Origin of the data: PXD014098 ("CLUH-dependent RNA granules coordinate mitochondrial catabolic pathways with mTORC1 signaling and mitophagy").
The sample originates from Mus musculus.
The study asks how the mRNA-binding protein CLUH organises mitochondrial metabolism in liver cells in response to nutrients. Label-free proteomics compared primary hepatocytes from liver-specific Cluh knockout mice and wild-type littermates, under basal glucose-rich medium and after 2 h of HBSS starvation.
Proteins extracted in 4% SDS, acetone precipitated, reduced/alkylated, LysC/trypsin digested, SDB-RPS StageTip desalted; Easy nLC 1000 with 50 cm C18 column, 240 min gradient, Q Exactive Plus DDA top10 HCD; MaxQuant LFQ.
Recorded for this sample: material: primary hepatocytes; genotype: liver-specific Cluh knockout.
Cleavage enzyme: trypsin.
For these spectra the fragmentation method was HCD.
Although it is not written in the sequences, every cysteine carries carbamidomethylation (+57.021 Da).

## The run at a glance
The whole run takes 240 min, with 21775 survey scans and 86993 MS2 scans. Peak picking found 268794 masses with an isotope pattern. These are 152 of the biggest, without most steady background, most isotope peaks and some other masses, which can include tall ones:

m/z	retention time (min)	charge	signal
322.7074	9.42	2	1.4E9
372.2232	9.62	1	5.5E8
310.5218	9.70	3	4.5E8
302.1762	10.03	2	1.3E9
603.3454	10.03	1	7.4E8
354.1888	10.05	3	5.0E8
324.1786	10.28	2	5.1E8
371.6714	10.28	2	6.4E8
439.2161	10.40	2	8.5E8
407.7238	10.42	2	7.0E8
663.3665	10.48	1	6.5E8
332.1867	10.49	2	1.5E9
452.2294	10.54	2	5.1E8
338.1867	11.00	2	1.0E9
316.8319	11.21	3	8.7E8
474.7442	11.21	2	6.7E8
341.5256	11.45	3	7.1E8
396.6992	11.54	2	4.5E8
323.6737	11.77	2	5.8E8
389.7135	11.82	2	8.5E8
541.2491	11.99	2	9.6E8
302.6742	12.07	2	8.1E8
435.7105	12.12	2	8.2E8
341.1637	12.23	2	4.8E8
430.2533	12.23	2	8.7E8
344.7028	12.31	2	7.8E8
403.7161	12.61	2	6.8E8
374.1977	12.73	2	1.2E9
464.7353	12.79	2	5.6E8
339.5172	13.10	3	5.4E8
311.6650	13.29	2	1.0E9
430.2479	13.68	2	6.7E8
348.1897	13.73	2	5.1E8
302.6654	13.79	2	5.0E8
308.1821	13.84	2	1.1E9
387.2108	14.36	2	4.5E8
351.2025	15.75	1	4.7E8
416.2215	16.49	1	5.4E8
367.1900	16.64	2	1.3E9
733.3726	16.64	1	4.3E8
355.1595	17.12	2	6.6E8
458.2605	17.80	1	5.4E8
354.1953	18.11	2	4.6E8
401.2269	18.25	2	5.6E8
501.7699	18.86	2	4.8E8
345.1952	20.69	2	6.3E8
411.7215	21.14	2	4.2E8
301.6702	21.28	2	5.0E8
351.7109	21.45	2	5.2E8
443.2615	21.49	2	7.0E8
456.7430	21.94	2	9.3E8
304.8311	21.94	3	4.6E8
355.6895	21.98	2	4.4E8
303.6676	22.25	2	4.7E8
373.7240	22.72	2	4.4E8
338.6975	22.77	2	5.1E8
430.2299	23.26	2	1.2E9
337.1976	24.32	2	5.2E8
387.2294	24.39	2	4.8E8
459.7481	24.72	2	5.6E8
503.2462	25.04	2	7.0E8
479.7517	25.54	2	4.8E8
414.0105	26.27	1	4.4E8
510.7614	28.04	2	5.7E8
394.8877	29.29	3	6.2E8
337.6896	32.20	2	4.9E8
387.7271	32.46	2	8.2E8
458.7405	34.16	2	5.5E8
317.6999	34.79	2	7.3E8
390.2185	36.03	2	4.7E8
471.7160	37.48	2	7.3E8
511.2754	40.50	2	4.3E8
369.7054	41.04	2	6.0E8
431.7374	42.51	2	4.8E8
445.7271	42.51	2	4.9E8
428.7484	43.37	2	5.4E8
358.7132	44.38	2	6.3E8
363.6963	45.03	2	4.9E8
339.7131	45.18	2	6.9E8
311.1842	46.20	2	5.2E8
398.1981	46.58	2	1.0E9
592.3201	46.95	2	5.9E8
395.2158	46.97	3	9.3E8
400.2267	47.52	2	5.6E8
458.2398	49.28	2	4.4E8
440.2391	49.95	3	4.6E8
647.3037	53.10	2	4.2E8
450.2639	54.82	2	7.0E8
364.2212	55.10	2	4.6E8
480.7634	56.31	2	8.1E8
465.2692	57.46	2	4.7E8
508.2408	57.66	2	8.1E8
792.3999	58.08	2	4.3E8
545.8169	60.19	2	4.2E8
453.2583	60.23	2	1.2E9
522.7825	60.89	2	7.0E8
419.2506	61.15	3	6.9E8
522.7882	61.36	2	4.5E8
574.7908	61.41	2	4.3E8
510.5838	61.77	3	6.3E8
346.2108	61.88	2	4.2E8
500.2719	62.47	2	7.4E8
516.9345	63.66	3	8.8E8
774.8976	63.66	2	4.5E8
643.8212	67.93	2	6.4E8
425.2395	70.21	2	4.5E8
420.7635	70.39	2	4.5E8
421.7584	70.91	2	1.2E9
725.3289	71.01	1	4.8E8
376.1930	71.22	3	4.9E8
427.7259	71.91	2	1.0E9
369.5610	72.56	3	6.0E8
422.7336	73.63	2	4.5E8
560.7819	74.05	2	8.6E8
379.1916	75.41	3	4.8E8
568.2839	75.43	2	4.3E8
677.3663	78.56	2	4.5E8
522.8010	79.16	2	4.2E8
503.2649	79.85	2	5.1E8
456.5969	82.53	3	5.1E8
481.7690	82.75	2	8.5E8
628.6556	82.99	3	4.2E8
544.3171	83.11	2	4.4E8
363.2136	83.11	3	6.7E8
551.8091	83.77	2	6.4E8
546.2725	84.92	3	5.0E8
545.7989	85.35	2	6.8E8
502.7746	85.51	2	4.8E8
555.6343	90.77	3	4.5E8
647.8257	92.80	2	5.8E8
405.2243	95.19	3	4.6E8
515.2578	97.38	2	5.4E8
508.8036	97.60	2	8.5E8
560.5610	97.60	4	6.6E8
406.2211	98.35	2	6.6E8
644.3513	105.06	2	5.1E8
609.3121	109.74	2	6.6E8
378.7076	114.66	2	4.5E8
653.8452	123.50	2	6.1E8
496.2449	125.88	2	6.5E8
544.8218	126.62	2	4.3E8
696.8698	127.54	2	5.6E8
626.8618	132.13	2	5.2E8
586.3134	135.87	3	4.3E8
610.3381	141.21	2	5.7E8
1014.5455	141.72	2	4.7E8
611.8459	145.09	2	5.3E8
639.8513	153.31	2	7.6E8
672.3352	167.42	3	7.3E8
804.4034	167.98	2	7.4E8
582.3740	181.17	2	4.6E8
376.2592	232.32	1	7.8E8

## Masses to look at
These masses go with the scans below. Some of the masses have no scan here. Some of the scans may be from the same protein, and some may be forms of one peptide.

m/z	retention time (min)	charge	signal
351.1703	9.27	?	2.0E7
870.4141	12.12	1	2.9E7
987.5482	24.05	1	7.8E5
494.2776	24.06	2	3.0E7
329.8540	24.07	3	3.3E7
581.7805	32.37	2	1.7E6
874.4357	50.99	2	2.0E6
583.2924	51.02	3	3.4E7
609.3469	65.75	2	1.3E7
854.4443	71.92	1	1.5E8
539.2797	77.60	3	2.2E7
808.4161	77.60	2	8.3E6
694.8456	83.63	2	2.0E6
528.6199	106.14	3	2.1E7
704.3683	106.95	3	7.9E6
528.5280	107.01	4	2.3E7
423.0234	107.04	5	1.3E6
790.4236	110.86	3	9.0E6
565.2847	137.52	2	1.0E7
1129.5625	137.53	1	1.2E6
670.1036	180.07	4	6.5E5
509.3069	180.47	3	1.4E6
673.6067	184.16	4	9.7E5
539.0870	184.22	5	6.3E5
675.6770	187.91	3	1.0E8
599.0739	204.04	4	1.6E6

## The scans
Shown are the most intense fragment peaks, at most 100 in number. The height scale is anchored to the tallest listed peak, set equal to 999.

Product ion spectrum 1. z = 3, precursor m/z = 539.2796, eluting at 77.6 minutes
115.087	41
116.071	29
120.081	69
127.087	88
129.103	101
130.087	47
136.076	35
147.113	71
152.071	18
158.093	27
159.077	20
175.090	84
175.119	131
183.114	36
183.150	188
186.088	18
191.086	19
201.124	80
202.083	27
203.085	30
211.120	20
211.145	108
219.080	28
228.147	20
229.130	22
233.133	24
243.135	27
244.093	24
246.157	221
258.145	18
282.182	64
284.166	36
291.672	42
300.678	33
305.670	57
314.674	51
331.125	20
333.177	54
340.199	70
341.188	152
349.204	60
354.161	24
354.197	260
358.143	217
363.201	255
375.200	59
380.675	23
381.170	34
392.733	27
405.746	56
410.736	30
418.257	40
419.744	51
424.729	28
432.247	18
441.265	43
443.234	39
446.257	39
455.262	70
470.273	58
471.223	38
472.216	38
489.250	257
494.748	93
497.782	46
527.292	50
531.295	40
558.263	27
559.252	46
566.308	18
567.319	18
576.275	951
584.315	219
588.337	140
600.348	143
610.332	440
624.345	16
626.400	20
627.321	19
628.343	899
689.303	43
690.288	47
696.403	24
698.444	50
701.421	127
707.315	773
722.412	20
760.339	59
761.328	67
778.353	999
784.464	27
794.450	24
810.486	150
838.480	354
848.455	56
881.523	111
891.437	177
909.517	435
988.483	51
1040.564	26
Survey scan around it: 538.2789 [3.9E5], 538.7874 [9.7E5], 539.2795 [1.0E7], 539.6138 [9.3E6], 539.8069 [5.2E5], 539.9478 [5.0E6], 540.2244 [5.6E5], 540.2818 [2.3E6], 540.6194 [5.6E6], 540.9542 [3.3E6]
Peak labels: 158.093 is y1-NH3+, 159.077 is internal GT, 175.090 is internal AM-CO, 175.119 is y1+, 183.150 is internal PL-CO, 191.086 is internal MS-CO, 202.083 is internal SN, 203.085 is internal AM, 211.120 is b2-NH3+, 211.145 is internal PL, 219.080 is internal MS, 228.147 is b2+, 229.130 is y2-NH3+, 243.135 is internal LE, 244.093 is internal NE, 246.157 is y2+, 282.182 is internal PLA, 305.670 is b6-H2O++, 314.674 is b6++, 331.125 is internal SNE, 354.161 is y6++, 354.197 is b7-H2O++, 363.201 is b7++, 375.200 is y3+, 380.675 is y7-H2O++, 381.170 is y7-NH3++, 410.736 is b8-H2O++, 419.744 is b8++, 446.257 is b9-H2O++, 455.262 is b9++, 470.273 is b4+, 472.216 is y4-NH3+, 494.748 is y9++, 527.292 is b5+, 558.263 is y5-H2O+, 559.252 is y5-NH3+, 576.275 is y5+, 600.348 is a6+, 610.332 is b6-H2O+, 628.343 is b6+, 689.303 is y6-H2O+, 690.288 is y6-NH3+, 707.315 is y6+, 760.339 is y7-H2O+, 761.328 is y7-NH3+, 778.353 is y7+, 810.486 is a8+, 838.480 is b8+, 881.523 is a9+, 891.437 is y8+, 909.517 is b9+, 988.483 is y9+, 1040.564 is b10+
Assignment: ARLEGTPLAMSNEAR - 0.99

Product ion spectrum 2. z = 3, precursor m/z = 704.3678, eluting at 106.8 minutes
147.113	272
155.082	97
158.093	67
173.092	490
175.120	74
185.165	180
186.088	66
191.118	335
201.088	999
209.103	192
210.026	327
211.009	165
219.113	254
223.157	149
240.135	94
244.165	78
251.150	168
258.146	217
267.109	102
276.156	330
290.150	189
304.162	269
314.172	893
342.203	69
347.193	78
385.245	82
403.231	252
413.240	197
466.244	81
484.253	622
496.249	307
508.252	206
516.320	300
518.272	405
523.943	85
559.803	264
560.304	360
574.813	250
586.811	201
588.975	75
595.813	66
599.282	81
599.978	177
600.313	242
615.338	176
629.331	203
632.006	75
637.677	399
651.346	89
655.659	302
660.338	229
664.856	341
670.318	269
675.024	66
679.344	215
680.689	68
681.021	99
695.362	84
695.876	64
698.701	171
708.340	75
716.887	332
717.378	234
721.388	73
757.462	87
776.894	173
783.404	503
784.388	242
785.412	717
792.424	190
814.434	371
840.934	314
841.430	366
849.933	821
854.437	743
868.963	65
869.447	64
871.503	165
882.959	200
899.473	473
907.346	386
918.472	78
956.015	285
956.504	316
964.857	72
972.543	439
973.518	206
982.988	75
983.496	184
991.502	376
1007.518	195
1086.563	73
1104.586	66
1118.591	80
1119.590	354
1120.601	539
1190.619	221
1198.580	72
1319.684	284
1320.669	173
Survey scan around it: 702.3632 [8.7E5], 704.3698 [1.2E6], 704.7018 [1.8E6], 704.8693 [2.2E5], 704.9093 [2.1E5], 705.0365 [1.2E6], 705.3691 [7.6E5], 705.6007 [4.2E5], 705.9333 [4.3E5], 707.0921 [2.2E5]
Peak labels: 147.113 is y1+, 173.092 is a2+, 201.088 is b2+, 209.103 is internal HA, 223.157 is internal HI-CO, 251.150 is internal HI, 258.146 is y2-H2O+, 267.109 is internal EH, 276.156 is y2+, 314.172 is b3+, 342.203 is internal ELV, 347.193 is y3+, 385.245 is a4+, 413.240 is b4+, 466.244 is y4-H2O+, 484.253 is y4+, 496.249 is y9++, 599.282 is y5+, 599.978 is y16+++, 600.313 is y16+++ 13C, 629.331 is b11++, 637.677 is y17+++, 651.346 is y12-H2O++, 660.338 is y12++, 664.856 is b12++, 670.318 is y6+, 679.344 is b6+, 680.689 is y18+++, 681.021 is y18+++ 13C, 698.701 is precursor-NH3+++, 716.887 is y13++, 721.388 is b13++, 776.894 is y14-NH3++, 783.404 is y7+, 785.412 is y14++, 792.424 is b7+, 814.434 is b15++, 840.934 is y15-H2O++, 841.430 is y15-NH3++, 849.933 is y15++, 854.437 is y8+, 882.959 is b16++, 899.473 is y16++, 918.472 is b17++, 956.015 is y17++, 982.988 is b18++, 991.502 is y9+, 1007.518 is b9+, 1086.563 is y10-H2O+, 1104.586 is y10+, 1120.601 is b10+, 1319.684 is y12+
Assignment: AELVEHISQLHALADHAEK - 0.99
Another precursor seems to contribute: AFAM[Oxidation]TNQILVER, 2+, precursor 704.87. Ions: 175.120 is y1+, 219.113 is b2+, 290.150 is b3+, 304.162 is y2+, 403.231 is y3+, 757.462 is y6+, 871.503 is y7+, 972.543 is y8+, 1119.590 is y9+, 1190.619 is y10+

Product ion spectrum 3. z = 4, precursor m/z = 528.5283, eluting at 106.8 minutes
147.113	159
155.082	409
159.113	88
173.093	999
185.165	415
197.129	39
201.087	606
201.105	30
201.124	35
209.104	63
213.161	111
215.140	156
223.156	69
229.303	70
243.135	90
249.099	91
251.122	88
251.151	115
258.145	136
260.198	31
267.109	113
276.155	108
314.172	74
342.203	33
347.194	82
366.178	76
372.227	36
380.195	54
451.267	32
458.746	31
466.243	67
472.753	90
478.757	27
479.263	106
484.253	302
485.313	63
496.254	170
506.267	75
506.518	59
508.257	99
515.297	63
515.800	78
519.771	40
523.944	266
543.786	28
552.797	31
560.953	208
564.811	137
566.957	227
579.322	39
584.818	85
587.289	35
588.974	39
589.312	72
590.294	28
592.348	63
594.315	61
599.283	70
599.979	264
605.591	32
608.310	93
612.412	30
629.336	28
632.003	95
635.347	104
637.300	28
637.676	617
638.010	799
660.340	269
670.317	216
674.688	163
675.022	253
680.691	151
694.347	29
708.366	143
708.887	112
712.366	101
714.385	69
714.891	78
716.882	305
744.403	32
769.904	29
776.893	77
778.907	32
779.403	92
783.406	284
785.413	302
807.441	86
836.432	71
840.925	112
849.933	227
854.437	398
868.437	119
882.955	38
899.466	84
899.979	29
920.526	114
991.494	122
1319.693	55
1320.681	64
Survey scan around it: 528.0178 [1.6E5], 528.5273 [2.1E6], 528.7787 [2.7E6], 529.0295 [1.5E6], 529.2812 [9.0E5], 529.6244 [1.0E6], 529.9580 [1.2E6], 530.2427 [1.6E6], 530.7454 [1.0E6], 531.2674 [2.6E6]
Same neutral mass as scan 2, in a different charge state and at about the same time. Recurring here: that scan's y12++, y13++, y14++, y15++, y16++, y16+++, y17+++ and y18+++.
Peak labels: 147.113 is y1+, 173.093 is a2+, 185.165 is internal LV-CO, 201.087 is b2+, 201.124 is internal IS, 209.104 is internal HA, 213.161 is internal LV, 215.140 is internal EL-CO, 223.156 is internal HI-CO, 243.135 is internal EL, 249.099 is internal EH-H2O, 251.151 is internal HI, 258.145 is y2-H2O+, 267.109 is internal EH, 276.155 is y2+, 314.172 is b3+, 342.203 is internal ELV, 347.194 is y3+, 366.178 is internal VEH, 380.195 is internal EHI, 466.243 is y4-H2O+, 479.263 is internal LVEH, 484.253 is y4+, 496.254 is y9++, 523.944 is y14+++, 543.786 is y10-H2O++, 552.797 is y10++, 566.957 is y15+++, 588.974 is b16+++, 589.312 is b16+++ 13C, 599.283 is y5+, 599.979 is y16+++, 608.310 is y11-NH3++, 629.336 is b11++, 637.676 is y17+++, 638.010 is y17+++ 13C, 660.340 is y12++, 670.317 is y6+, 680.691 is y18+++, 708.366 is y13-NH3++, 716.882 is y13++, 776.893 is y14-NH3++, 783.406 is y7+, 785.413 is y14++, 836.432 is y8-H2O+, 840.925 is y15-H2O++, 849.933 is y15++, 854.437 is y8+, 882.955 is b16++, 899.466 is y16++, 991.494 is y9+
Assignment: AELVEHISQLHALADHAEK - 0.99

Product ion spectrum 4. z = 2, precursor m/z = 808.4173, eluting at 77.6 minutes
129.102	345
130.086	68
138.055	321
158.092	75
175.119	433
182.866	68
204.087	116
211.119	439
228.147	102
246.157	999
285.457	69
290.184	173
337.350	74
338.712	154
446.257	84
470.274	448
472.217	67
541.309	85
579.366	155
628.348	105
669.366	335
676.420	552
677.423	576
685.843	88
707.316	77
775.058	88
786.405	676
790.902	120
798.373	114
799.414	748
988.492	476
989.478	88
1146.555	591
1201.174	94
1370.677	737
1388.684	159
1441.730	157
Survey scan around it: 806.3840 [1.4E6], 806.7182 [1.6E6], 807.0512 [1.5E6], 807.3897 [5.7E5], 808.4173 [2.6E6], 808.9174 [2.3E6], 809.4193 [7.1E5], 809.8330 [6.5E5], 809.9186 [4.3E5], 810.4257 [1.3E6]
Same neutral mass as scan 1, in a different charge state and at about the same time. The peaks in common include that scan's b2+, b4+, b6+, y1+, y2+, y6+ and y9+.
Peak labels: 158.092 is y1-NH3+, 175.119 is y1+, 211.119 is b2-NH3+, 228.147 is b2+, 246.157 is y2+, 446.257 is b9-H2O++, 470.274 is b4+, 472.217 is y4-NH3+, 628.348 is b6+, 685.843 is b13++, 707.316 is y6+, 799.414 is precursor-H2O++, 988.492 is y9+, 1146.555 is y11+, 1370.677 is b13+, 1388.684 is y13+
Assignment: ARLEGTPLAMSNEAR - 0.90

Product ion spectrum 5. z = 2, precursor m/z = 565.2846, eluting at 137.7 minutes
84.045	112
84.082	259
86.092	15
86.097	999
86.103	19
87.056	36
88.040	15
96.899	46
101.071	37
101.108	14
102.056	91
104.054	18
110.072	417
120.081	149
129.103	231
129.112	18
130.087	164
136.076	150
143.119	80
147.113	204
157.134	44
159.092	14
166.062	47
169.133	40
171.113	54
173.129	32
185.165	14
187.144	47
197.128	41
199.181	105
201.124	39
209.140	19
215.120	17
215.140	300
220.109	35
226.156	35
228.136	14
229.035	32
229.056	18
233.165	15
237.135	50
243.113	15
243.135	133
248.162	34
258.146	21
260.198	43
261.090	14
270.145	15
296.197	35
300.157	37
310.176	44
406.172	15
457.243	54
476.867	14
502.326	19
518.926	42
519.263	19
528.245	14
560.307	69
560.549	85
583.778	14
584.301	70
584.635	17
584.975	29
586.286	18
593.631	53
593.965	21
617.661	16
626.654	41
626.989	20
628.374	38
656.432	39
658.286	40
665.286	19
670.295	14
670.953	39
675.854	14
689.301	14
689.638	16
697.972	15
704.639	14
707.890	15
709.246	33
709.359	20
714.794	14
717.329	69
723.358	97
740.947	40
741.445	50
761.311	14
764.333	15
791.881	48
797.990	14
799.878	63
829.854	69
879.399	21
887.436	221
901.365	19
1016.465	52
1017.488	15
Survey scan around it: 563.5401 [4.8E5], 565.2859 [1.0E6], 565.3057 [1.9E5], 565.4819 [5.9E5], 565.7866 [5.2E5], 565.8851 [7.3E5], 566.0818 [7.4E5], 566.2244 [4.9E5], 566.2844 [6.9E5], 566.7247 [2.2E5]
Peak labels: 84.045 is imm(E-H2O), 84.082 is imm(K-NH3), 86.097 is imm(L/I), 101.108 is imm(K), 102.056 is imm(E), 104.054 is imm(M), 120.081 is imm(F), 129.103 is y1-H2O+, 130.087 is y1-NH3+, 136.076 is imm(Y), 143.119 is internal GL-CO, 147.113 is y1+, 171.113 is internal GL, 215.140 is a2+, 243.135 is b2+, 261.090 is internal ME, 300.157 is b3+, 310.176 is y2+, 457.243 is y3+, 586.286 is y4+, 717.329 is y5+, 887.436 is y7+
Assignment: LEGLMEFYK - 0.99

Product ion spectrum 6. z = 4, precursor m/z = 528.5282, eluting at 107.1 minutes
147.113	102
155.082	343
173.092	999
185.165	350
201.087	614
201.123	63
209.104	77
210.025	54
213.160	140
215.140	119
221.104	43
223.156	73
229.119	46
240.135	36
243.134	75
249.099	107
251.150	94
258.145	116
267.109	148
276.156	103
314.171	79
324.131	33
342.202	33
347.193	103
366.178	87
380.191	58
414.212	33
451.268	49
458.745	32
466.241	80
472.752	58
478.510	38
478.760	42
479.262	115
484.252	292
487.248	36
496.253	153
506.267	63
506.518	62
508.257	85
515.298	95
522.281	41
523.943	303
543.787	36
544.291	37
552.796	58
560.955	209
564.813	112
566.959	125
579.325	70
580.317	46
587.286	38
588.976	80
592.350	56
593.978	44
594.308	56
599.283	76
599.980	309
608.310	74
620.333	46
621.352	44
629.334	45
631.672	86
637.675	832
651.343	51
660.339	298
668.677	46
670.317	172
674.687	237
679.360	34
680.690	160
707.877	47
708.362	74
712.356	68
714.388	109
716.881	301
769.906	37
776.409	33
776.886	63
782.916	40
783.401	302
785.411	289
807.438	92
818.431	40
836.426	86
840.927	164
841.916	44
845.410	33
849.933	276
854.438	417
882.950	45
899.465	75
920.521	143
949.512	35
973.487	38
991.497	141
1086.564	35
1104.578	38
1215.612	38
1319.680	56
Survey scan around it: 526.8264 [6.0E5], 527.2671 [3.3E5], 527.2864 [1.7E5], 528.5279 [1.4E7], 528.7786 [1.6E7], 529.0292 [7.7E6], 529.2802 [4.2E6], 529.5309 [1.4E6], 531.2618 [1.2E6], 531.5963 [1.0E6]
The same precursor as scan 3 and at about the same time. Shared peaks include that scan's y14++, y14+++, y15++, y15+++, y16++, y16+++, y17+++ and y18+++.
Peak labels: 147.113 is y1+, 173.092 is a2+, 185.165 is internal LV-CO, 201.087 is b2+, 201.123 is internal IS, 209.104 is internal HA, 213.160 is internal LV, 215.140 is internal EL-CO, 223.156 is internal HI-CO, 229.119 is internal VE, 243.134 is internal EL, 249.099 is internal EH-H2O, 251.150 is internal HI, 258.145 is y2-H2O+, 267.109 is internal EH, 276.156 is y2+, 314.171 is b3+, 324.131 is internal ADH, 342.202 is internal ELV, 347.193 is y3+, 366.178 is internal VEH, 380.191 is internal EHI, 466.241 is y4-H2O+, 478.510 is y17++++, 478.760 is y17++++ 13C, 479.262 is internal LVEH, 484.252 is y4+, 487.248 is y9-H2O++, 496.253 is y9++, 523.943 is y14+++, 543.787 is y10-H2O++, 544.291 is y10-H2O++ 13C, 552.796 is y10++, 566.959 is y15+++, 588.976 is b16+++, 599.283 is y5+, 599.980 is y16+++, 608.310 is y11-NH3++, 620.333 is b11-H2O++, 629.334 is b11++, 637.675 is y17+++, 660.339 is y12++, 670.317 is y6+, 680.690 is y18+++, 707.877 is y13-H2O++, 708.362 is y13-NH3++, 716.881 is y13++, 776.409 is y14-H2O++, 783.401 is y7+, 785.411 is y14++, 836.426 is y8-H2O+, 840.927 is y15-H2O++, 849.933 is y15++, 854.438 is y8+, 882.950 is b16++, 899.465 is y16++, 973.487 is y9-H2O+, 991.497 is y9+, 1086.564 is y10-H2O+, 1104.578 is y10+, 1215.612 is y11-NH3+, 1319.680 is y12+
Assignment: AELVEHISQLHALADHAEK - 0.99

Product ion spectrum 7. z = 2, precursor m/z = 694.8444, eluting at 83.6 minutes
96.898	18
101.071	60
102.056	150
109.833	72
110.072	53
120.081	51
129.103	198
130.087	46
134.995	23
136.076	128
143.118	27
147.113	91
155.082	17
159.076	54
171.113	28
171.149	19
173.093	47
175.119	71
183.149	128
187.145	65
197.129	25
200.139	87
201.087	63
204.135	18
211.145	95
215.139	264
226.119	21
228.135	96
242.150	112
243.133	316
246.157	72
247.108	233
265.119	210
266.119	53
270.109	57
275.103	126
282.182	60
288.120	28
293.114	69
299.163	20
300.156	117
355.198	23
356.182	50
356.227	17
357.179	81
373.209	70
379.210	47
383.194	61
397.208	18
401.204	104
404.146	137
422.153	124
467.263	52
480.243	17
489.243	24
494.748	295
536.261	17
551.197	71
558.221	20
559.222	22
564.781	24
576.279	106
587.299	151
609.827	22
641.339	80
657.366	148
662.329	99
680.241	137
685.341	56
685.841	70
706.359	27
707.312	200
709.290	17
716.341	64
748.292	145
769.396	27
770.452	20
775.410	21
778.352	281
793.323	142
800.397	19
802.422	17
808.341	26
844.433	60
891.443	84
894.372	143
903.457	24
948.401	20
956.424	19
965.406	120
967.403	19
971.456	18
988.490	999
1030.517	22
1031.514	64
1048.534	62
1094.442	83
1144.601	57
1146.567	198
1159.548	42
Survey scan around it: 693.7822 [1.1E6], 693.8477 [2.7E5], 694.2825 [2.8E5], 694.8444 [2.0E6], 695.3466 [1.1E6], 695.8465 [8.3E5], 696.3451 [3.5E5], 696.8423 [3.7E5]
Relative to scan 1, the neutral mass is about 227.14 Da lighter. Recurring here: that scan's y1+, y2+, y5+, y6+, y7+, y8+, y9+ and y9++. Shifted by that mass: that scan's b4+ to 243.133 (b2+ here), b5+ to 300.156 (b3+ here), b6+ to 401.204 (b4+ here).
Peak labels: 102.056 is imm(E), 175.119 is y1+, 215.139 is a2+, 243.133 is b2+, 246.157 is y2+, 270.109 is internal EGT-H2O, 282.182 is internal PLA, 288.120 is internal EGT, 300.156 is b3+, 373.209 is a4+, 383.194 is b4-H2O+, 401.204 is b4+, 480.243 is b5-H2O+, 489.243 is y4+, 494.748 is y9++, 536.261 is y10-H2O++, 564.781 is y11-H2O++, 576.279 is y5+, 685.841 is precursor-H2O++, 707.312 is y6+, 778.352 is y7+, 891.443 is y8+, 971.456 is y9-NH3+, 988.490 is y9+, 1146.567 is y11+
Assignment: LEGTPLAMSNEAR - 0.99

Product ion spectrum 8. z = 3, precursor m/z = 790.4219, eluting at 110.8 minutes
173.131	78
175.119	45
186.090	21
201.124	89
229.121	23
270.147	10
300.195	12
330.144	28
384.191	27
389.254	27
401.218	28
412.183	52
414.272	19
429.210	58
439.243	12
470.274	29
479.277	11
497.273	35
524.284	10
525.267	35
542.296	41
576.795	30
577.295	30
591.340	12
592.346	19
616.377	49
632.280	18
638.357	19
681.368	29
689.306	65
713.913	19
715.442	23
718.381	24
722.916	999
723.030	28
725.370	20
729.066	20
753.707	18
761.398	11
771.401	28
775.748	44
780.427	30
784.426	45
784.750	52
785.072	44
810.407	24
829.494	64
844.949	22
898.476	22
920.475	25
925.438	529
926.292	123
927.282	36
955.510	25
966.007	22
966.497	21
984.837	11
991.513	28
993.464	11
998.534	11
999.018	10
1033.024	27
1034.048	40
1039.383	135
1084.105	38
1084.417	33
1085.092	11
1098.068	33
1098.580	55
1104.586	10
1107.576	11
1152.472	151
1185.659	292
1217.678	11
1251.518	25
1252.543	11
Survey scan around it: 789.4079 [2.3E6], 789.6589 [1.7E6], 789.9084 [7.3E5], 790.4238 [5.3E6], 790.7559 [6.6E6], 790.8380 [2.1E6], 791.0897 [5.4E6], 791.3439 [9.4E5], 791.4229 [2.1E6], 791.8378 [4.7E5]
Peak labels: 175.119 is y1+, 186.090 is b2+, 201.124 is internal SI, 401.218 is y8-H2O++, 439.243 is b4+, 576.795 is b10++, 577.295 is b10++ 13C, 681.368 is b6+, 713.913 is y14-H2O++, 718.381 is y7+, 722.916 is y14++, 780.427 is y15++, 784.426 is precursor-H2O+++, 784.750 is precursor-NH3+++, 810.407 is b7+, 844.949 is y16++, 898.476 is b17++, 920.475 is y9+, 925.438 is b8+, 966.007 is y18++, 991.513 is y10+, 998.534 is b19++, 1034.048 is b20++, 1098.068 is b21++, 1104.586 is y11+, 1217.678 is y12+
Assignment: ANPRLEEDARILATTGSISAQR - 0.99

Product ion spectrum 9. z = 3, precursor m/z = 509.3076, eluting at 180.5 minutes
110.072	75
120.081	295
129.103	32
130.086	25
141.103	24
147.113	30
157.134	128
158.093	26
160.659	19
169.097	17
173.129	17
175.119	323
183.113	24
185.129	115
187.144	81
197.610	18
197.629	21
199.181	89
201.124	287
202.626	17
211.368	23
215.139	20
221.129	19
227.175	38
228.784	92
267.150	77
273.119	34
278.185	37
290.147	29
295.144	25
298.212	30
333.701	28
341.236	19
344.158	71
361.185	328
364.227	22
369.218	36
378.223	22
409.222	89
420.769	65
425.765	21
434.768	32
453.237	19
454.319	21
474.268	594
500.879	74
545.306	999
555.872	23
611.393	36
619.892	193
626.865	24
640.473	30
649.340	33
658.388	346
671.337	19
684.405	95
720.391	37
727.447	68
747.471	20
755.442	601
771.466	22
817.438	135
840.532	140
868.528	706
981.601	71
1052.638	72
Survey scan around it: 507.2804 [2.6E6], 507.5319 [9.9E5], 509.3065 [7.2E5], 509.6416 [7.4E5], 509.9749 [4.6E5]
Peak labels: 157.134 is a2+, 158.093 is y1-NH3+, 175.119 is y1+, 185.129 is b2+, 187.144 is internal LT-CO, 199.181 is internal LL-CO, 215.139 is internal LT, 227.175 is internal LL, 273.119 is y2-NH3+, 290.147 is y2+, 298.212 is internal ALL, 333.701 is b6-H2O++, 344.158 is y3-NH3+, 361.185 is y3+, 369.218 is b7-H2O++, 378.223 is b7++, 425.765 is b8-H2O++, 434.768 is b8++, 474.268 is y4+, 545.306 is y5+, 658.388 is y6+, 684.405 is b6+, 727.447 is a7+, 755.442 is b7+, 771.466 is y7+, 840.532 is a8+, 868.528 is b8+, 981.601 is b9+, 1052.638 is b10+
Assignment: ALRELTALLAIADR - 0.99

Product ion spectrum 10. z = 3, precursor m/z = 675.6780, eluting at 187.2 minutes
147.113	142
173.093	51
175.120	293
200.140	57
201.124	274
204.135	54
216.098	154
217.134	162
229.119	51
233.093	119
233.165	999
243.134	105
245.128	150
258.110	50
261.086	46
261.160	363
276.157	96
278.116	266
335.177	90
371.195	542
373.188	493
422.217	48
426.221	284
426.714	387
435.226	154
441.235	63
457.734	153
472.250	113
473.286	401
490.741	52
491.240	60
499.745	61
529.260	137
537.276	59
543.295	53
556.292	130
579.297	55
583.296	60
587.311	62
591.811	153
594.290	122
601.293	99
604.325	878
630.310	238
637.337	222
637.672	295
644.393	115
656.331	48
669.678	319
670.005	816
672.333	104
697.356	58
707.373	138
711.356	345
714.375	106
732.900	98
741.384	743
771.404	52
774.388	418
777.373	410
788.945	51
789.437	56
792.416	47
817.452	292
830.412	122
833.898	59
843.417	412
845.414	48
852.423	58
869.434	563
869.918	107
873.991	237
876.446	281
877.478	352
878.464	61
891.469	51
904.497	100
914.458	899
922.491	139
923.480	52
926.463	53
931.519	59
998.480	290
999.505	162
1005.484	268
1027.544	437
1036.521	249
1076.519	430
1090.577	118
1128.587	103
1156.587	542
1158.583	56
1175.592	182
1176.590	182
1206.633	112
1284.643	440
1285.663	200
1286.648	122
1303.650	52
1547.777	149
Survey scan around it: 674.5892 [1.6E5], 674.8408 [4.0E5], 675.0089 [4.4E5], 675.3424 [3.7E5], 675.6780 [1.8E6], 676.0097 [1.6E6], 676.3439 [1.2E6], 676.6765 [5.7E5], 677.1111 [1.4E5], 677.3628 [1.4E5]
Peak labels: 175.120 is y1+, 201.124 is a2+, 229.119 is b2+, 243.134 is internal LE, 258.110 is internal EQ, 371.195 is y6++, 422.217 is b7++, 426.714 is y7-NH3++, 435.226 is y7++, 457.734 is b8++, 473.286 is y4+, 490.741 is y8-H2O++, 491.240 is y8-NH3++, 499.745 is y8++, 556.292 is y9++, 583.296 is y10-NH3++, 591.811 is y10++, 601.293 is b5+, 604.325 is y5+, 637.337 is y16+++, 637.672 is y16+++ 13C, 656.331 is y11++, 669.678 is precursor-H2O+++, 670.005 is precursor-NH3+++, 697.356 is b6-NH3+, 711.356 is b12++, 714.375 is b6+, 741.384 is y6+, 833.898 is b14++, 843.417 is b7+, 852.423 is y7-NH3+, 869.434 is y7+, 914.458 is b8+, 998.480 is y8+, 1027.544 is b9+, 1128.587 is a10+, 1156.587 is b10+, 1284.643 is b11+
Assignment: DITRDLEALEQHMNALR - 0.99
Another precursor seems to contribute: FLSQPFQVAEVFTGHMGK, 3+, precursor 675.01. Ions: 147.113 is y1+, 204.135 is y2+, 261.160 is b2+, 335.177 is y3+, 529.260 is y5+, 777.373 is y7+, 876.446 is y8+, 1005.484 is y9+, 1076.519 is y10+, 1175.592 is y11+, 1303.650 is y12+, 1547.777 is y14+

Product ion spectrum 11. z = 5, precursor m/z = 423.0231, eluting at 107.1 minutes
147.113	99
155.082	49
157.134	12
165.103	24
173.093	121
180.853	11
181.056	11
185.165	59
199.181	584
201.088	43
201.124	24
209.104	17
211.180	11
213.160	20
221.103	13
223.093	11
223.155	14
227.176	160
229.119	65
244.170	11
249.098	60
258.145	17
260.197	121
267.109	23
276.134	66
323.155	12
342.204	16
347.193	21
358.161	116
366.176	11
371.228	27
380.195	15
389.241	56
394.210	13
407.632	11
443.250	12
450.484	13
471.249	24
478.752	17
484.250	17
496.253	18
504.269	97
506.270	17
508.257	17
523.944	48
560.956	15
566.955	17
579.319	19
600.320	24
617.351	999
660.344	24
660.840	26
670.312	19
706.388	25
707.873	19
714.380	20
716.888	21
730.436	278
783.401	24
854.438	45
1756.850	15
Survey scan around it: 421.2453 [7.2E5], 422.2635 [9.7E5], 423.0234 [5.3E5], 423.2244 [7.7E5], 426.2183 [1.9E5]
The same neutral mass as scan 2, at another charge and at about the same time. The peaks in common include that scan's y3+, y4+, y6+, y7+, y8+, y9++, y12++ and y13++.
Peak labels: 147.113 is y1+, 173.093 is a2+, 201.088 is b2+, 258.145 is y2-H2O+, 347.193 is y3+, 484.250 is y4+, 496.253 is y9++, 523.944 is y14+++, 566.955 is y15+++, 660.344 is y12++, 660.840 is y12++ 13C, 670.312 is y6+, 707.873 is y13-H2O++, 716.888 is y13++, 783.401 is y7+, 854.438 is y8+
Assignment: AELVEHISQLHALADHAEK - 0.99

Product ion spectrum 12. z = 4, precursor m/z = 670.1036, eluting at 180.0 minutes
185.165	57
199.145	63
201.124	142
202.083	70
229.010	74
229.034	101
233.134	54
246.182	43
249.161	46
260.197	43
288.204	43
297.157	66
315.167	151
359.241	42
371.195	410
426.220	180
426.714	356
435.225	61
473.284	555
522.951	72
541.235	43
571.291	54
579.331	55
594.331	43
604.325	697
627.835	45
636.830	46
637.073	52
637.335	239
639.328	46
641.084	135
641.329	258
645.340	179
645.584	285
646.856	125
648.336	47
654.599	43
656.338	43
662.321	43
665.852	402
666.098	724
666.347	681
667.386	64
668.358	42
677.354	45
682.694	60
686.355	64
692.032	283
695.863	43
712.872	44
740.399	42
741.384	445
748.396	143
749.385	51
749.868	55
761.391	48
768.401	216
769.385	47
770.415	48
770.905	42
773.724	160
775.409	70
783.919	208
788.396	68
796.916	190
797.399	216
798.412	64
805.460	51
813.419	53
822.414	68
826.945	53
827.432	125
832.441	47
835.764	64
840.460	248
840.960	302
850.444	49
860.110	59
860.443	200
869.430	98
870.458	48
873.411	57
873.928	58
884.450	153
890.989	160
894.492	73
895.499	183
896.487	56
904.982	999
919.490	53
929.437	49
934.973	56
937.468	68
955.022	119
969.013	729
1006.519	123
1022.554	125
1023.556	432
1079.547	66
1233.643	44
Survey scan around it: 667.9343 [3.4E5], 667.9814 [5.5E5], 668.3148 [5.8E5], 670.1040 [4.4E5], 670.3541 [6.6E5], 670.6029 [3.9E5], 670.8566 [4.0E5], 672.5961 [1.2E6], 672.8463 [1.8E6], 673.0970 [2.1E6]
Against scan 10, the neutral mass is about 652.37 Da heavier. The peaks in common include that scan's y4+, y5+, y6+, y6++, y7++ and y16+++. Moved by the same mass, divided by the ion's charge: that scan's b7++ to 748.396 (b13++ here), b8++ to 783.919 (b14++ here).
Peak labels: 288.204 is y2+, 297.157 is internal PQA, 359.241 is y3+, 371.195 is y6++, 426.714 is y7-NH3++, 435.225 is y7++, 473.284 is y4+, 522.951 is b14+++, 604.325 is y5+, 637.335 is y16+++, 645.340 is y22++++, 665.852 is precursor-NH3++++, 666.098 is precursor-NH3++++ 13C, 666.347 is precursor-NH3++++ 13C2, 692.032 is b18+++, 712.872 is y12++, 741.384 is y6+, 748.396 is b13++, 761.391 is y19+++, 768.401 is b7+, 773.724 is b20+++, 775.409 is b14-NH3++, 783.919 is b14++, 797.399 is b21+++, 840.460 is b15++, 840.960 is b15++ 13C, 860.110 is y22+++, 904.982 is b16++, 969.013 is b17++
Assignment: VPQATRDITRDLEALEQHMNALR - 0.99

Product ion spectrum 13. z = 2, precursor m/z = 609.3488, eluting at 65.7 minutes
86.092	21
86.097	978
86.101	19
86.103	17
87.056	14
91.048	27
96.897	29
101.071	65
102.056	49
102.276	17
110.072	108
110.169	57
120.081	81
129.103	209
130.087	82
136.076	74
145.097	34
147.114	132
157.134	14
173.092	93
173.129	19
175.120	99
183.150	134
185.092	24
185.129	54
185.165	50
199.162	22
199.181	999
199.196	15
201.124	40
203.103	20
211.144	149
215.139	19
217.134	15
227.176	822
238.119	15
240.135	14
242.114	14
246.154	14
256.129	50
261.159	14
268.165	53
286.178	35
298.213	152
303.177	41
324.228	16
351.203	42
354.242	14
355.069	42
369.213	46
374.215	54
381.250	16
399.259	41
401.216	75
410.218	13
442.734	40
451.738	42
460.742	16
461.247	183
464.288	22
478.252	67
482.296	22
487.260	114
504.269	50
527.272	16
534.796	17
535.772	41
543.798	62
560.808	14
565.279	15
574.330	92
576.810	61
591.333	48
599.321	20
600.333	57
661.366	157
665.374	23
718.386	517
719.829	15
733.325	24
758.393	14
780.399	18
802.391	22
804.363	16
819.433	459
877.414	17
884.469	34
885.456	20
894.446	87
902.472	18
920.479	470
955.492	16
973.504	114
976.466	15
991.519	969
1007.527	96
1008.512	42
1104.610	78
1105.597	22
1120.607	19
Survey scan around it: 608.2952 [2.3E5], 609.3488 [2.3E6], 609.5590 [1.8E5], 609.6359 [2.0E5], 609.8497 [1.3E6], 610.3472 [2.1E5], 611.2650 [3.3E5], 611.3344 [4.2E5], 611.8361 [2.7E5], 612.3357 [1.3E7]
Relative to scan 8, the neutral mass is about 1151.56 Da lighter. Shared peaks include that scan's y1+, y7+, y9+, y10+ and y11+.
Peak labels: 86.097 is imm(L/I), 101.071 is imm(Q), 145.097 is internal AT-CO, 157.134 is internal LA-CO, 173.092 is internal AT, 173.129 is internal SI-CO, 175.120 is y1+, 185.092 is internal TT-H2O, 185.129 is internal LA, 199.181 is a2+, 201.124 is internal SI, 203.103 is internal TT, 227.176 is b2+, 268.165 is internal LAT-H2O, 286.178 is internal LAT, 298.213 is b3+, 303.177 is y2+, 374.215 is y3+, 381.250 is b4-H2O+, 399.259 is b4+, 401.216 is y8-H2O++, 410.218 is y8++, 451.738 is y9-H2O++, 460.742 is y9++, 461.247 is y4+, 482.296 is b5-H2O+, 487.260 is y10-H2O++, 543.798 is y11-H2O++, 574.330 is y5+, 600.333 is precursor-H2O++, 661.366 is y6+, 718.386 is y7+, 819.433 is y8+, 902.472 is y9-H2O+, 920.479 is y9+, 973.504 is y10-H2O+, 991.519 is y10+, 1104.610 is y11+
Assignment: ILATTGSISAQR - 0.99

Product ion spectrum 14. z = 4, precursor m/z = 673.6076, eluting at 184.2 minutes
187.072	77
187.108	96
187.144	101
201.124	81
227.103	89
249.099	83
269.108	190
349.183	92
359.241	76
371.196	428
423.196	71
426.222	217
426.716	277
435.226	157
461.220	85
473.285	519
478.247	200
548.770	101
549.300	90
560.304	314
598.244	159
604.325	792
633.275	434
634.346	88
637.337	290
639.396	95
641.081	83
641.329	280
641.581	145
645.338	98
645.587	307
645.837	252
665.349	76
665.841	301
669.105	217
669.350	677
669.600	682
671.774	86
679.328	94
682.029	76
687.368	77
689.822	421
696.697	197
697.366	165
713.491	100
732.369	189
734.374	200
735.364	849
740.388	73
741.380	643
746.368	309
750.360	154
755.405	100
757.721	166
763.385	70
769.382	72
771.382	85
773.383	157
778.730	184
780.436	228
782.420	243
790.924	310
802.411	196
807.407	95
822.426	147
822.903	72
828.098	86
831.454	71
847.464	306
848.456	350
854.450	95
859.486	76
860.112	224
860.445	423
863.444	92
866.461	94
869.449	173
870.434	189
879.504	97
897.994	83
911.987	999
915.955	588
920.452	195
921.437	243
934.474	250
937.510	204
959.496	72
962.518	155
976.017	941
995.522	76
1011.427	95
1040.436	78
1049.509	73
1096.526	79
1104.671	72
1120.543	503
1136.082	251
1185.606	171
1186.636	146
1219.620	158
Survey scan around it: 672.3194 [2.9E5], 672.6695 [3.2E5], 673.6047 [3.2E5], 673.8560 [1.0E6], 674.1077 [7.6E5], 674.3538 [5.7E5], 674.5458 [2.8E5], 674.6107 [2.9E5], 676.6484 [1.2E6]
Relative to scan 10, this peptide measures about 666.39 Da heavier. The peaks in common include scan 10's y4+, y5+, y6+, y6++, y7+, y7++ and y16+++. Shifted by that mass, divided by the ion's charge: scan 10's b7++ to 755.405 (b13++ here), b8++ to 790.924 (b14++ here).
Peak labels: 359.241 is y3+, 371.196 is y6++, 426.716 is y7-NH3++, 435.226 is y7++, 473.285 is y4+, 604.325 is y5+, 634.346 is b11++, 637.337 is y16+++, 645.338 is y22++++, 669.105 is precursor-H2O++++, 669.350 is precursor-NH3++++, 669.600 is precursor-NH3++++ 13C, 696.697 is b18+++, 740.388 is b19+++, 741.380 is y6+, 755.405 is b13++, 782.420 is b7+, 790.924 is b14++, 847.464 is b15++, 860.112 is y22+++, 860.445 is y22+++ 13C, 869.449 is y7+, 911.987 is b16++, 976.017 is b17++
Assignment: IPQATRDITRDLEALEQHMNALR - 0.99

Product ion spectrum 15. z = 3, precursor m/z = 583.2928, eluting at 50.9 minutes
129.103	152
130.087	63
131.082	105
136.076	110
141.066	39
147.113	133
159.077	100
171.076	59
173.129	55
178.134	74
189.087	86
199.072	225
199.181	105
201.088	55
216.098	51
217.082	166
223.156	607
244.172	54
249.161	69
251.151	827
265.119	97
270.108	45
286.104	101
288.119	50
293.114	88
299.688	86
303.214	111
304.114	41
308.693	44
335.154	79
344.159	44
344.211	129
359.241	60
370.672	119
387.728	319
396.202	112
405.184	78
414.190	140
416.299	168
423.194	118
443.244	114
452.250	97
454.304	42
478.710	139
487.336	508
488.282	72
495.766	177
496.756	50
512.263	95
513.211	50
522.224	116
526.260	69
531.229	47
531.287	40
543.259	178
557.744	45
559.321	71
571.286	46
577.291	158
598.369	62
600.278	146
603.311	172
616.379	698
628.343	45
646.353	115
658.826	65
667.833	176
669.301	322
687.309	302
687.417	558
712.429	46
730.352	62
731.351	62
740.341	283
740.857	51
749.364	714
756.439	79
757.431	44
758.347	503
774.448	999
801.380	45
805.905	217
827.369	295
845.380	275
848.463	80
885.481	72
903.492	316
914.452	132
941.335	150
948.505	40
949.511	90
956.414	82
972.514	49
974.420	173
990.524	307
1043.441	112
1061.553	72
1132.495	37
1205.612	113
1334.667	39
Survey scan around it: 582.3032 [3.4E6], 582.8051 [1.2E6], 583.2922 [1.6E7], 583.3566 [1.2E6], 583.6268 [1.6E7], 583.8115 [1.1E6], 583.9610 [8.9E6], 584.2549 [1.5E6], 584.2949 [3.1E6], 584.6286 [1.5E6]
Peak labels: 129.103 is y1-H2O+, 130.087 is y1-NH3+, 131.082 is internal SA-CO, 136.076 is imm(Y), 141.066 is internal SA-H2O, 147.113 is y1+, 159.077 is internal SA, 189.087 is internal SE-CO, 199.072 is internal SE-H2O, 201.088 is internal AE, 216.098 is internal GSA, 217.082 is internal SE, 223.156 is a2+, 244.172 is y4++, 251.151 is b2+, 265.119 is internal YE-CO, 270.108 is internal ASE-H2O, 286.104 is internal SES-H2O, 288.119 is internal ASE, 293.114 is internal YE, 299.688 is y5-H2O++, 303.214 is y2+, 304.114 is internal SES, 308.693 is y5++, 335.154 is b6-H2O++, 344.159 is b6++, 344.211 is y6++, 370.672 is b7-H2O++, 387.728 is y7++, 396.202 is b3-H2O+, 414.190 is b8-H2O++, 416.299 is y3+, 423.194 is b8++, 443.244 is y8-H2O++, 452.250 is y8++, 478.710 is b9-H2O++, 487.336 is y4+, 495.766 is y9++, 522.224 is b10-H2O++, 531.229 is b10++, 531.287 is y10++, 543.259 is b4+, 557.744 is b11-H2O++, 577.291 is precursor-H2O+++, 598.369 is y5-H2O+, 600.278 is b5+, 603.311 is y12++, 616.379 is y5+, 658.826 is y13-H2O++, 667.833 is y13++, 669.301 is b6-H2O+, 687.309 is b6+, 687.417 is y6+, 730.352 is a7+, 740.341 is b7-H2O+, 740.857 is y14-NH3++, 749.364 is y14++, 756.439 is y7-H2O+, 758.347 is b7+, 774.448 is y7+, 801.380 is b15++, 805.905 is y15++, 827.369 is b8-H2O+, 845.380 is b8+, 885.481 is y8-H2O+, 903.492 is y8+, 956.414 is b9-H2O+, 972.514 is y9-H2O+, 974.420 is b9+, 990.524 is y9+, 1043.441 is b10-H2O+, 1061.553 is y10+, 1132.495 is b11+, 1205.612 is y12+, 1334.667 is y13+
Assignment: HLYEGSASESAEALRK - 0.99

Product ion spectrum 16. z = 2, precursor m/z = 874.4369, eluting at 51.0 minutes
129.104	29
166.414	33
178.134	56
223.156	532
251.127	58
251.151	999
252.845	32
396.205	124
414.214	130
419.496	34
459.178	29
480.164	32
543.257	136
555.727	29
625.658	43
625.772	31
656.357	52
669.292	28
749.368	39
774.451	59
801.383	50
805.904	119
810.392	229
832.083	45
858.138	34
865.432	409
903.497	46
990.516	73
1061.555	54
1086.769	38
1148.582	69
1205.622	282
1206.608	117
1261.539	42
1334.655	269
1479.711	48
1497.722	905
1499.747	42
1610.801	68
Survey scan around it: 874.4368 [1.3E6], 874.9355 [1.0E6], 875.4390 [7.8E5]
Same neutral mass as scan 15, at another charge and at about the same time. The peaks in common include scan 15's y7+, y8+, y9+, y10+, y12+, y13+, y14++ and y15++.
Peak labels: 129.104 is y1-H2O+, 223.156 is a2+, 251.151 is b2+, 396.205 is b3-H2O+, 414.214 is b3+, 543.257 is b4+, 669.292 is b6-H2O+, 749.368 is y14++, 774.451 is y7+, 801.383 is b15++, 805.904 is y15++, 865.432 is precursor-H2O++, 903.497 is y8+, 990.516 is y9+, 1061.555 is y10+, 1148.582 is y11+, 1205.622 is y12+, 1261.539 is b12+, 1334.655 is y13+, 1479.711 is y14-H2O+, 1497.722 is y14+, 1610.801 is y15+
Assignment: HLYEGSASESAEALRK - 0.99

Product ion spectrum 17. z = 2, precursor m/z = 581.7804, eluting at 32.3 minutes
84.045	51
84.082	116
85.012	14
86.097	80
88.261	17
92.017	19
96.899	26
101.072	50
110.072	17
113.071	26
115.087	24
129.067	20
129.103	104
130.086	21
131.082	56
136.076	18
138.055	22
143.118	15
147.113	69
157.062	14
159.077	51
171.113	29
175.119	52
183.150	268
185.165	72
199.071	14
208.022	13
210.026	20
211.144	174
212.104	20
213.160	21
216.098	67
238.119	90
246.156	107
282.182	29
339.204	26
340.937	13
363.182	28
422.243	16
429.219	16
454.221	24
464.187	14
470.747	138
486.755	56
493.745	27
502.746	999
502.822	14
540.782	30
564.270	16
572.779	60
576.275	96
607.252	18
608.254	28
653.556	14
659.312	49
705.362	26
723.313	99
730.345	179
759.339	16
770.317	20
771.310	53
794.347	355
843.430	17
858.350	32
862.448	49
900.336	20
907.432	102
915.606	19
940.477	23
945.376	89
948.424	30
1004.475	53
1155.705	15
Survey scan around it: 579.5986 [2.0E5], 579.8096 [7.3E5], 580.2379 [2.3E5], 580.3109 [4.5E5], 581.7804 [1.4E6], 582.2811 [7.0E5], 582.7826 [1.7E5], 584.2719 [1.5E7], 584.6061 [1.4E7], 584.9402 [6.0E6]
Compared with scan 7, this peptide measures about 226.13 Da lighter. Shared peaks include that scan's y1+, y2+ and y5+.
Peak labels: 84.045 is imm(E-H2O), 86.097 is imm(L/I), 131.082 is a2+, 159.077 is b2+, 175.119 is y1+, 183.150 is internal PL-CO, 211.144 is internal PL, 238.119 is b3-H2O+, 246.156 is y2+, 282.182 is internal PLA, 422.243 is b5-H2O+, 429.219 is internal PLAM[Oxidation], 454.221 is y8++, 470.747 is y9-CH4SO++, 493.745 is y9-H2O++, 502.746 is y9++, 572.779 is precursor-H2O++, 576.275 is y5+, 659.312 is y6-CH4SO+, 723.313 is y6+, 730.345 is y7-CH4SO+, 794.347 is y7+, 843.430 is y8-CH4SO+, 907.432 is y8+
Assignment: GTPLAM[Oxidation]SNEAR - 0.99

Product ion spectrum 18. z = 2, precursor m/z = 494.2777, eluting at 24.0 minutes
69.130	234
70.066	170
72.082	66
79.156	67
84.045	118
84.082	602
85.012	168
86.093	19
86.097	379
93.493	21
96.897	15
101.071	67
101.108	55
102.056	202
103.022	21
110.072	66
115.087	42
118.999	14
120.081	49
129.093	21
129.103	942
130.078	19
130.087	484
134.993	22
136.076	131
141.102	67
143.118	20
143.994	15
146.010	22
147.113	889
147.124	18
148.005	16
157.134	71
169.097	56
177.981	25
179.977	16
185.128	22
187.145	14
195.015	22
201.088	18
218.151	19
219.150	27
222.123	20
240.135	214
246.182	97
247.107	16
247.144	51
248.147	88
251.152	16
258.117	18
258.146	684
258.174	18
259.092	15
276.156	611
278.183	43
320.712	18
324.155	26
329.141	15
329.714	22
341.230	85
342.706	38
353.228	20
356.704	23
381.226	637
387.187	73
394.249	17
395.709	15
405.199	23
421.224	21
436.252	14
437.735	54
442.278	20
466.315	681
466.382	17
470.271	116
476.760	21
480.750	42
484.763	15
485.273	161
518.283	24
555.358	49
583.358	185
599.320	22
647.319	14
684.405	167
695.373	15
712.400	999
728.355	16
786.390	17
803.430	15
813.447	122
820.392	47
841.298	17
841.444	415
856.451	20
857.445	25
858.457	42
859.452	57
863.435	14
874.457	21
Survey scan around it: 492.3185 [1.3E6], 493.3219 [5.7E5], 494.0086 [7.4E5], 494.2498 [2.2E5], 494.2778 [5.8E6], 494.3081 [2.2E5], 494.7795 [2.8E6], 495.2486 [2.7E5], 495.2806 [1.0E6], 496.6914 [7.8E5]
Peak labels: 84.045 is imm(E-H2O), 84.082 is imm(K-NH3), 86.097 is imm(L/I), 101.108 is imm(K), 102.056 is imm(E), 129.103 is y1-H2O+, 130.087 is y1-NH3+, 147.113 is y1+, 157.134 is a2+, 185.128 is b2+, 258.146 is y2-H2O+, 259.092 is internal EE, 276.156 is y2+, 341.230 is b3+, 356.704 is b6++, 387.187 is y3-H2O+, 405.199 is y3+, 421.224 is b7++, 437.735 is y7++, 442.278 is a4+, 470.271 is b4+, 485.273 is precursor-H2O++, 518.283 is y4+, 583.358 is b5+, 647.319 is y5+, 684.405 is a6+, 695.373 is b6-NH3+, 712.400 is b6+, 803.430 is y6+, 813.447 is a7+, 841.444 is b7+, 856.451 is y7-H2O+, 857.445 is y7-NH3+, 874.457 is y7+
Assignment: LARELEEK - 0.99

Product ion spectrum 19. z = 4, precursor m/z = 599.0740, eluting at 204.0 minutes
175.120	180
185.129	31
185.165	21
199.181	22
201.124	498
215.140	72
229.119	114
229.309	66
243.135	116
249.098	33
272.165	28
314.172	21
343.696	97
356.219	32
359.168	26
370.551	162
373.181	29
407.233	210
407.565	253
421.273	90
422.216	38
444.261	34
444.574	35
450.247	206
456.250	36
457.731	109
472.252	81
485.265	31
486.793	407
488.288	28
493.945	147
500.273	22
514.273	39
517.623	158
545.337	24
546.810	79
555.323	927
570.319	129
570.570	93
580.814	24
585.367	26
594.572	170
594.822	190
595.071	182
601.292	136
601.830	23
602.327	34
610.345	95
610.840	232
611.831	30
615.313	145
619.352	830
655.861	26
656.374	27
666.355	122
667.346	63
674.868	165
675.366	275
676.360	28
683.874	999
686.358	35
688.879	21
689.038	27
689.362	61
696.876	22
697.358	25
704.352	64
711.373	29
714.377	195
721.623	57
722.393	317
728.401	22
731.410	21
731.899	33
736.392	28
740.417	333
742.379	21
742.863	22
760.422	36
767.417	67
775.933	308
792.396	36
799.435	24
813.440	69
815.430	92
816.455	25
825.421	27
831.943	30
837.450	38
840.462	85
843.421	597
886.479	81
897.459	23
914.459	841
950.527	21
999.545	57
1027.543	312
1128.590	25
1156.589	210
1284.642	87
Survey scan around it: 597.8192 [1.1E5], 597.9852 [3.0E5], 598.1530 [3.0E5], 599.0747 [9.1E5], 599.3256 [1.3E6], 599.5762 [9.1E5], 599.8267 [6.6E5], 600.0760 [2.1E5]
Against scan 10, the neutral mass is about 368.25 Da heavier. The peaks in common include scan 10's b7+, b7++, b8+, b8++, b9+, b10+, b11+ and y1+. Moved by the same mass, divided by the ion's charge: scan 10's y6++ to 555.323 (y9++ here), y7++ to 619.352 (y10++ here), y8++ to 683.874 (y11++ here), y9++ to 740.417 (y12++ here), y10++ to 775.933 (y13++ here).
Peak labels: 175.120 is y1+, 185.129 is internal AL, 201.124 is a2+, 215.140 is internal IT, 229.119 is b2+, 243.135 is internal LE, 314.172 is internal LEA, 370.551 is y9+++, 373.181 is internal TRD, 421.273 is y7++, 422.216 is b7++, 456.250 is y11+++, 457.731 is b8++, 486.793 is y8++, 493.945 is y12+++, 514.273 is b9++, 517.623 is y13+++, 546.810 is y9-NH3++, 555.323 is y9++, 570.319 is y19++++, 570.570 is y19++++ 13C, 594.572 is precursor-H2O++++, 594.822 is precursor-NH3++++, 595.071 is precursor-NH3++++ 13C, 601.292 is b5+, 610.840 is y10-NH3++, 619.352 is y10++, 674.868 is y11-H2O++, 675.366 is y11-NH3++, 683.874 is y11++, 697.358 is b6-NH3+, 714.377 is b6+, 722.393 is y18+++, 731.410 is y12-H2O++, 731.899 is y12-NH3++, 740.417 is y12++, 767.417 is y13-NH3++, 775.933 is y13++, 815.430 is a7+, 831.943 is y14-NH3++, 840.462 is y14++, 843.421 is b7+, 914.459 is b8+, 999.545 is a9+, 1027.543 is b9+, 1128.590 is a10+, 1156.589 is b10+, 1284.642 is b11+
Assignment: DITRDLEALEQHMNALRLVR - 0.99

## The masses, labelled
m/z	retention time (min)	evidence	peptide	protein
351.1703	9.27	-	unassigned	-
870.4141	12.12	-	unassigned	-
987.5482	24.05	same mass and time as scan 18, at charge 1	LARELEEK	Apol9b
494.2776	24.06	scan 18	LARELEEK	Apol9b
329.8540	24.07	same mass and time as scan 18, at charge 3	LARELEEK	Apol9b
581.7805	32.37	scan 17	GTPLAM[Oxidation]SNEAR	Apol9b
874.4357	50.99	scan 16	HLYEGSASESAEALRK	Apol9b
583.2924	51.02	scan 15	HLYEGSASESAEALRK	Apol9b
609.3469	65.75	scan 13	ILATTGSISAQR	Apol9b
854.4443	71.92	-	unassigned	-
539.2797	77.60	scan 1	ARLEGTPLAMSNEAR	Apol9b
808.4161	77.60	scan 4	ARLEGTPLAMSNEAR	Apol9b
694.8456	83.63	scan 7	LEGTPLAMSNEAR	Apol9b
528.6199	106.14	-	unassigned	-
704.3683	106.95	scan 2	AELVEHISQLHALADHAEK	Apol9b
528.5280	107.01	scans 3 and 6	AELVEHISQLHALADHAEK	Apol9b
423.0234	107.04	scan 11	AELVEHISQLHALADHAEK	Apol9b
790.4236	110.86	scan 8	ANPRLEEDARILATTGSISAQR	Apol9b
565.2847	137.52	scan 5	LEGLMEFYK	Apol9b
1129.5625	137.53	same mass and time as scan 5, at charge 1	LEGLMEFYK	Apol9b
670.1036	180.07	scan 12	VPQATRDITRDLEALEQHMNALR	a variant or close relative of Apol9b
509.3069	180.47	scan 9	ALRELTALLAIADR	Apol9b
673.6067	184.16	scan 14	IPQATRDITRDLEALEQHMNALR	Apol9b
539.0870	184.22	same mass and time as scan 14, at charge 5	IPQATRDITRDLEALEQHMNALR	Apol9b
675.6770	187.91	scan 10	DITRDLEALEQHMNALR	Apol9b
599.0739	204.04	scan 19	DITRDLEALEQHMNALRLVR	Apol9b

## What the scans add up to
- Scans 1, 2, 3, 4, 5, 6, 7, 8, 9, 10, 11, 12, 13, 14, 15, 16, 17, 18 and 19: 14 peptides of Apolipoprotein L 9b (Apol9b, Q8C7I4) or of its close relatives.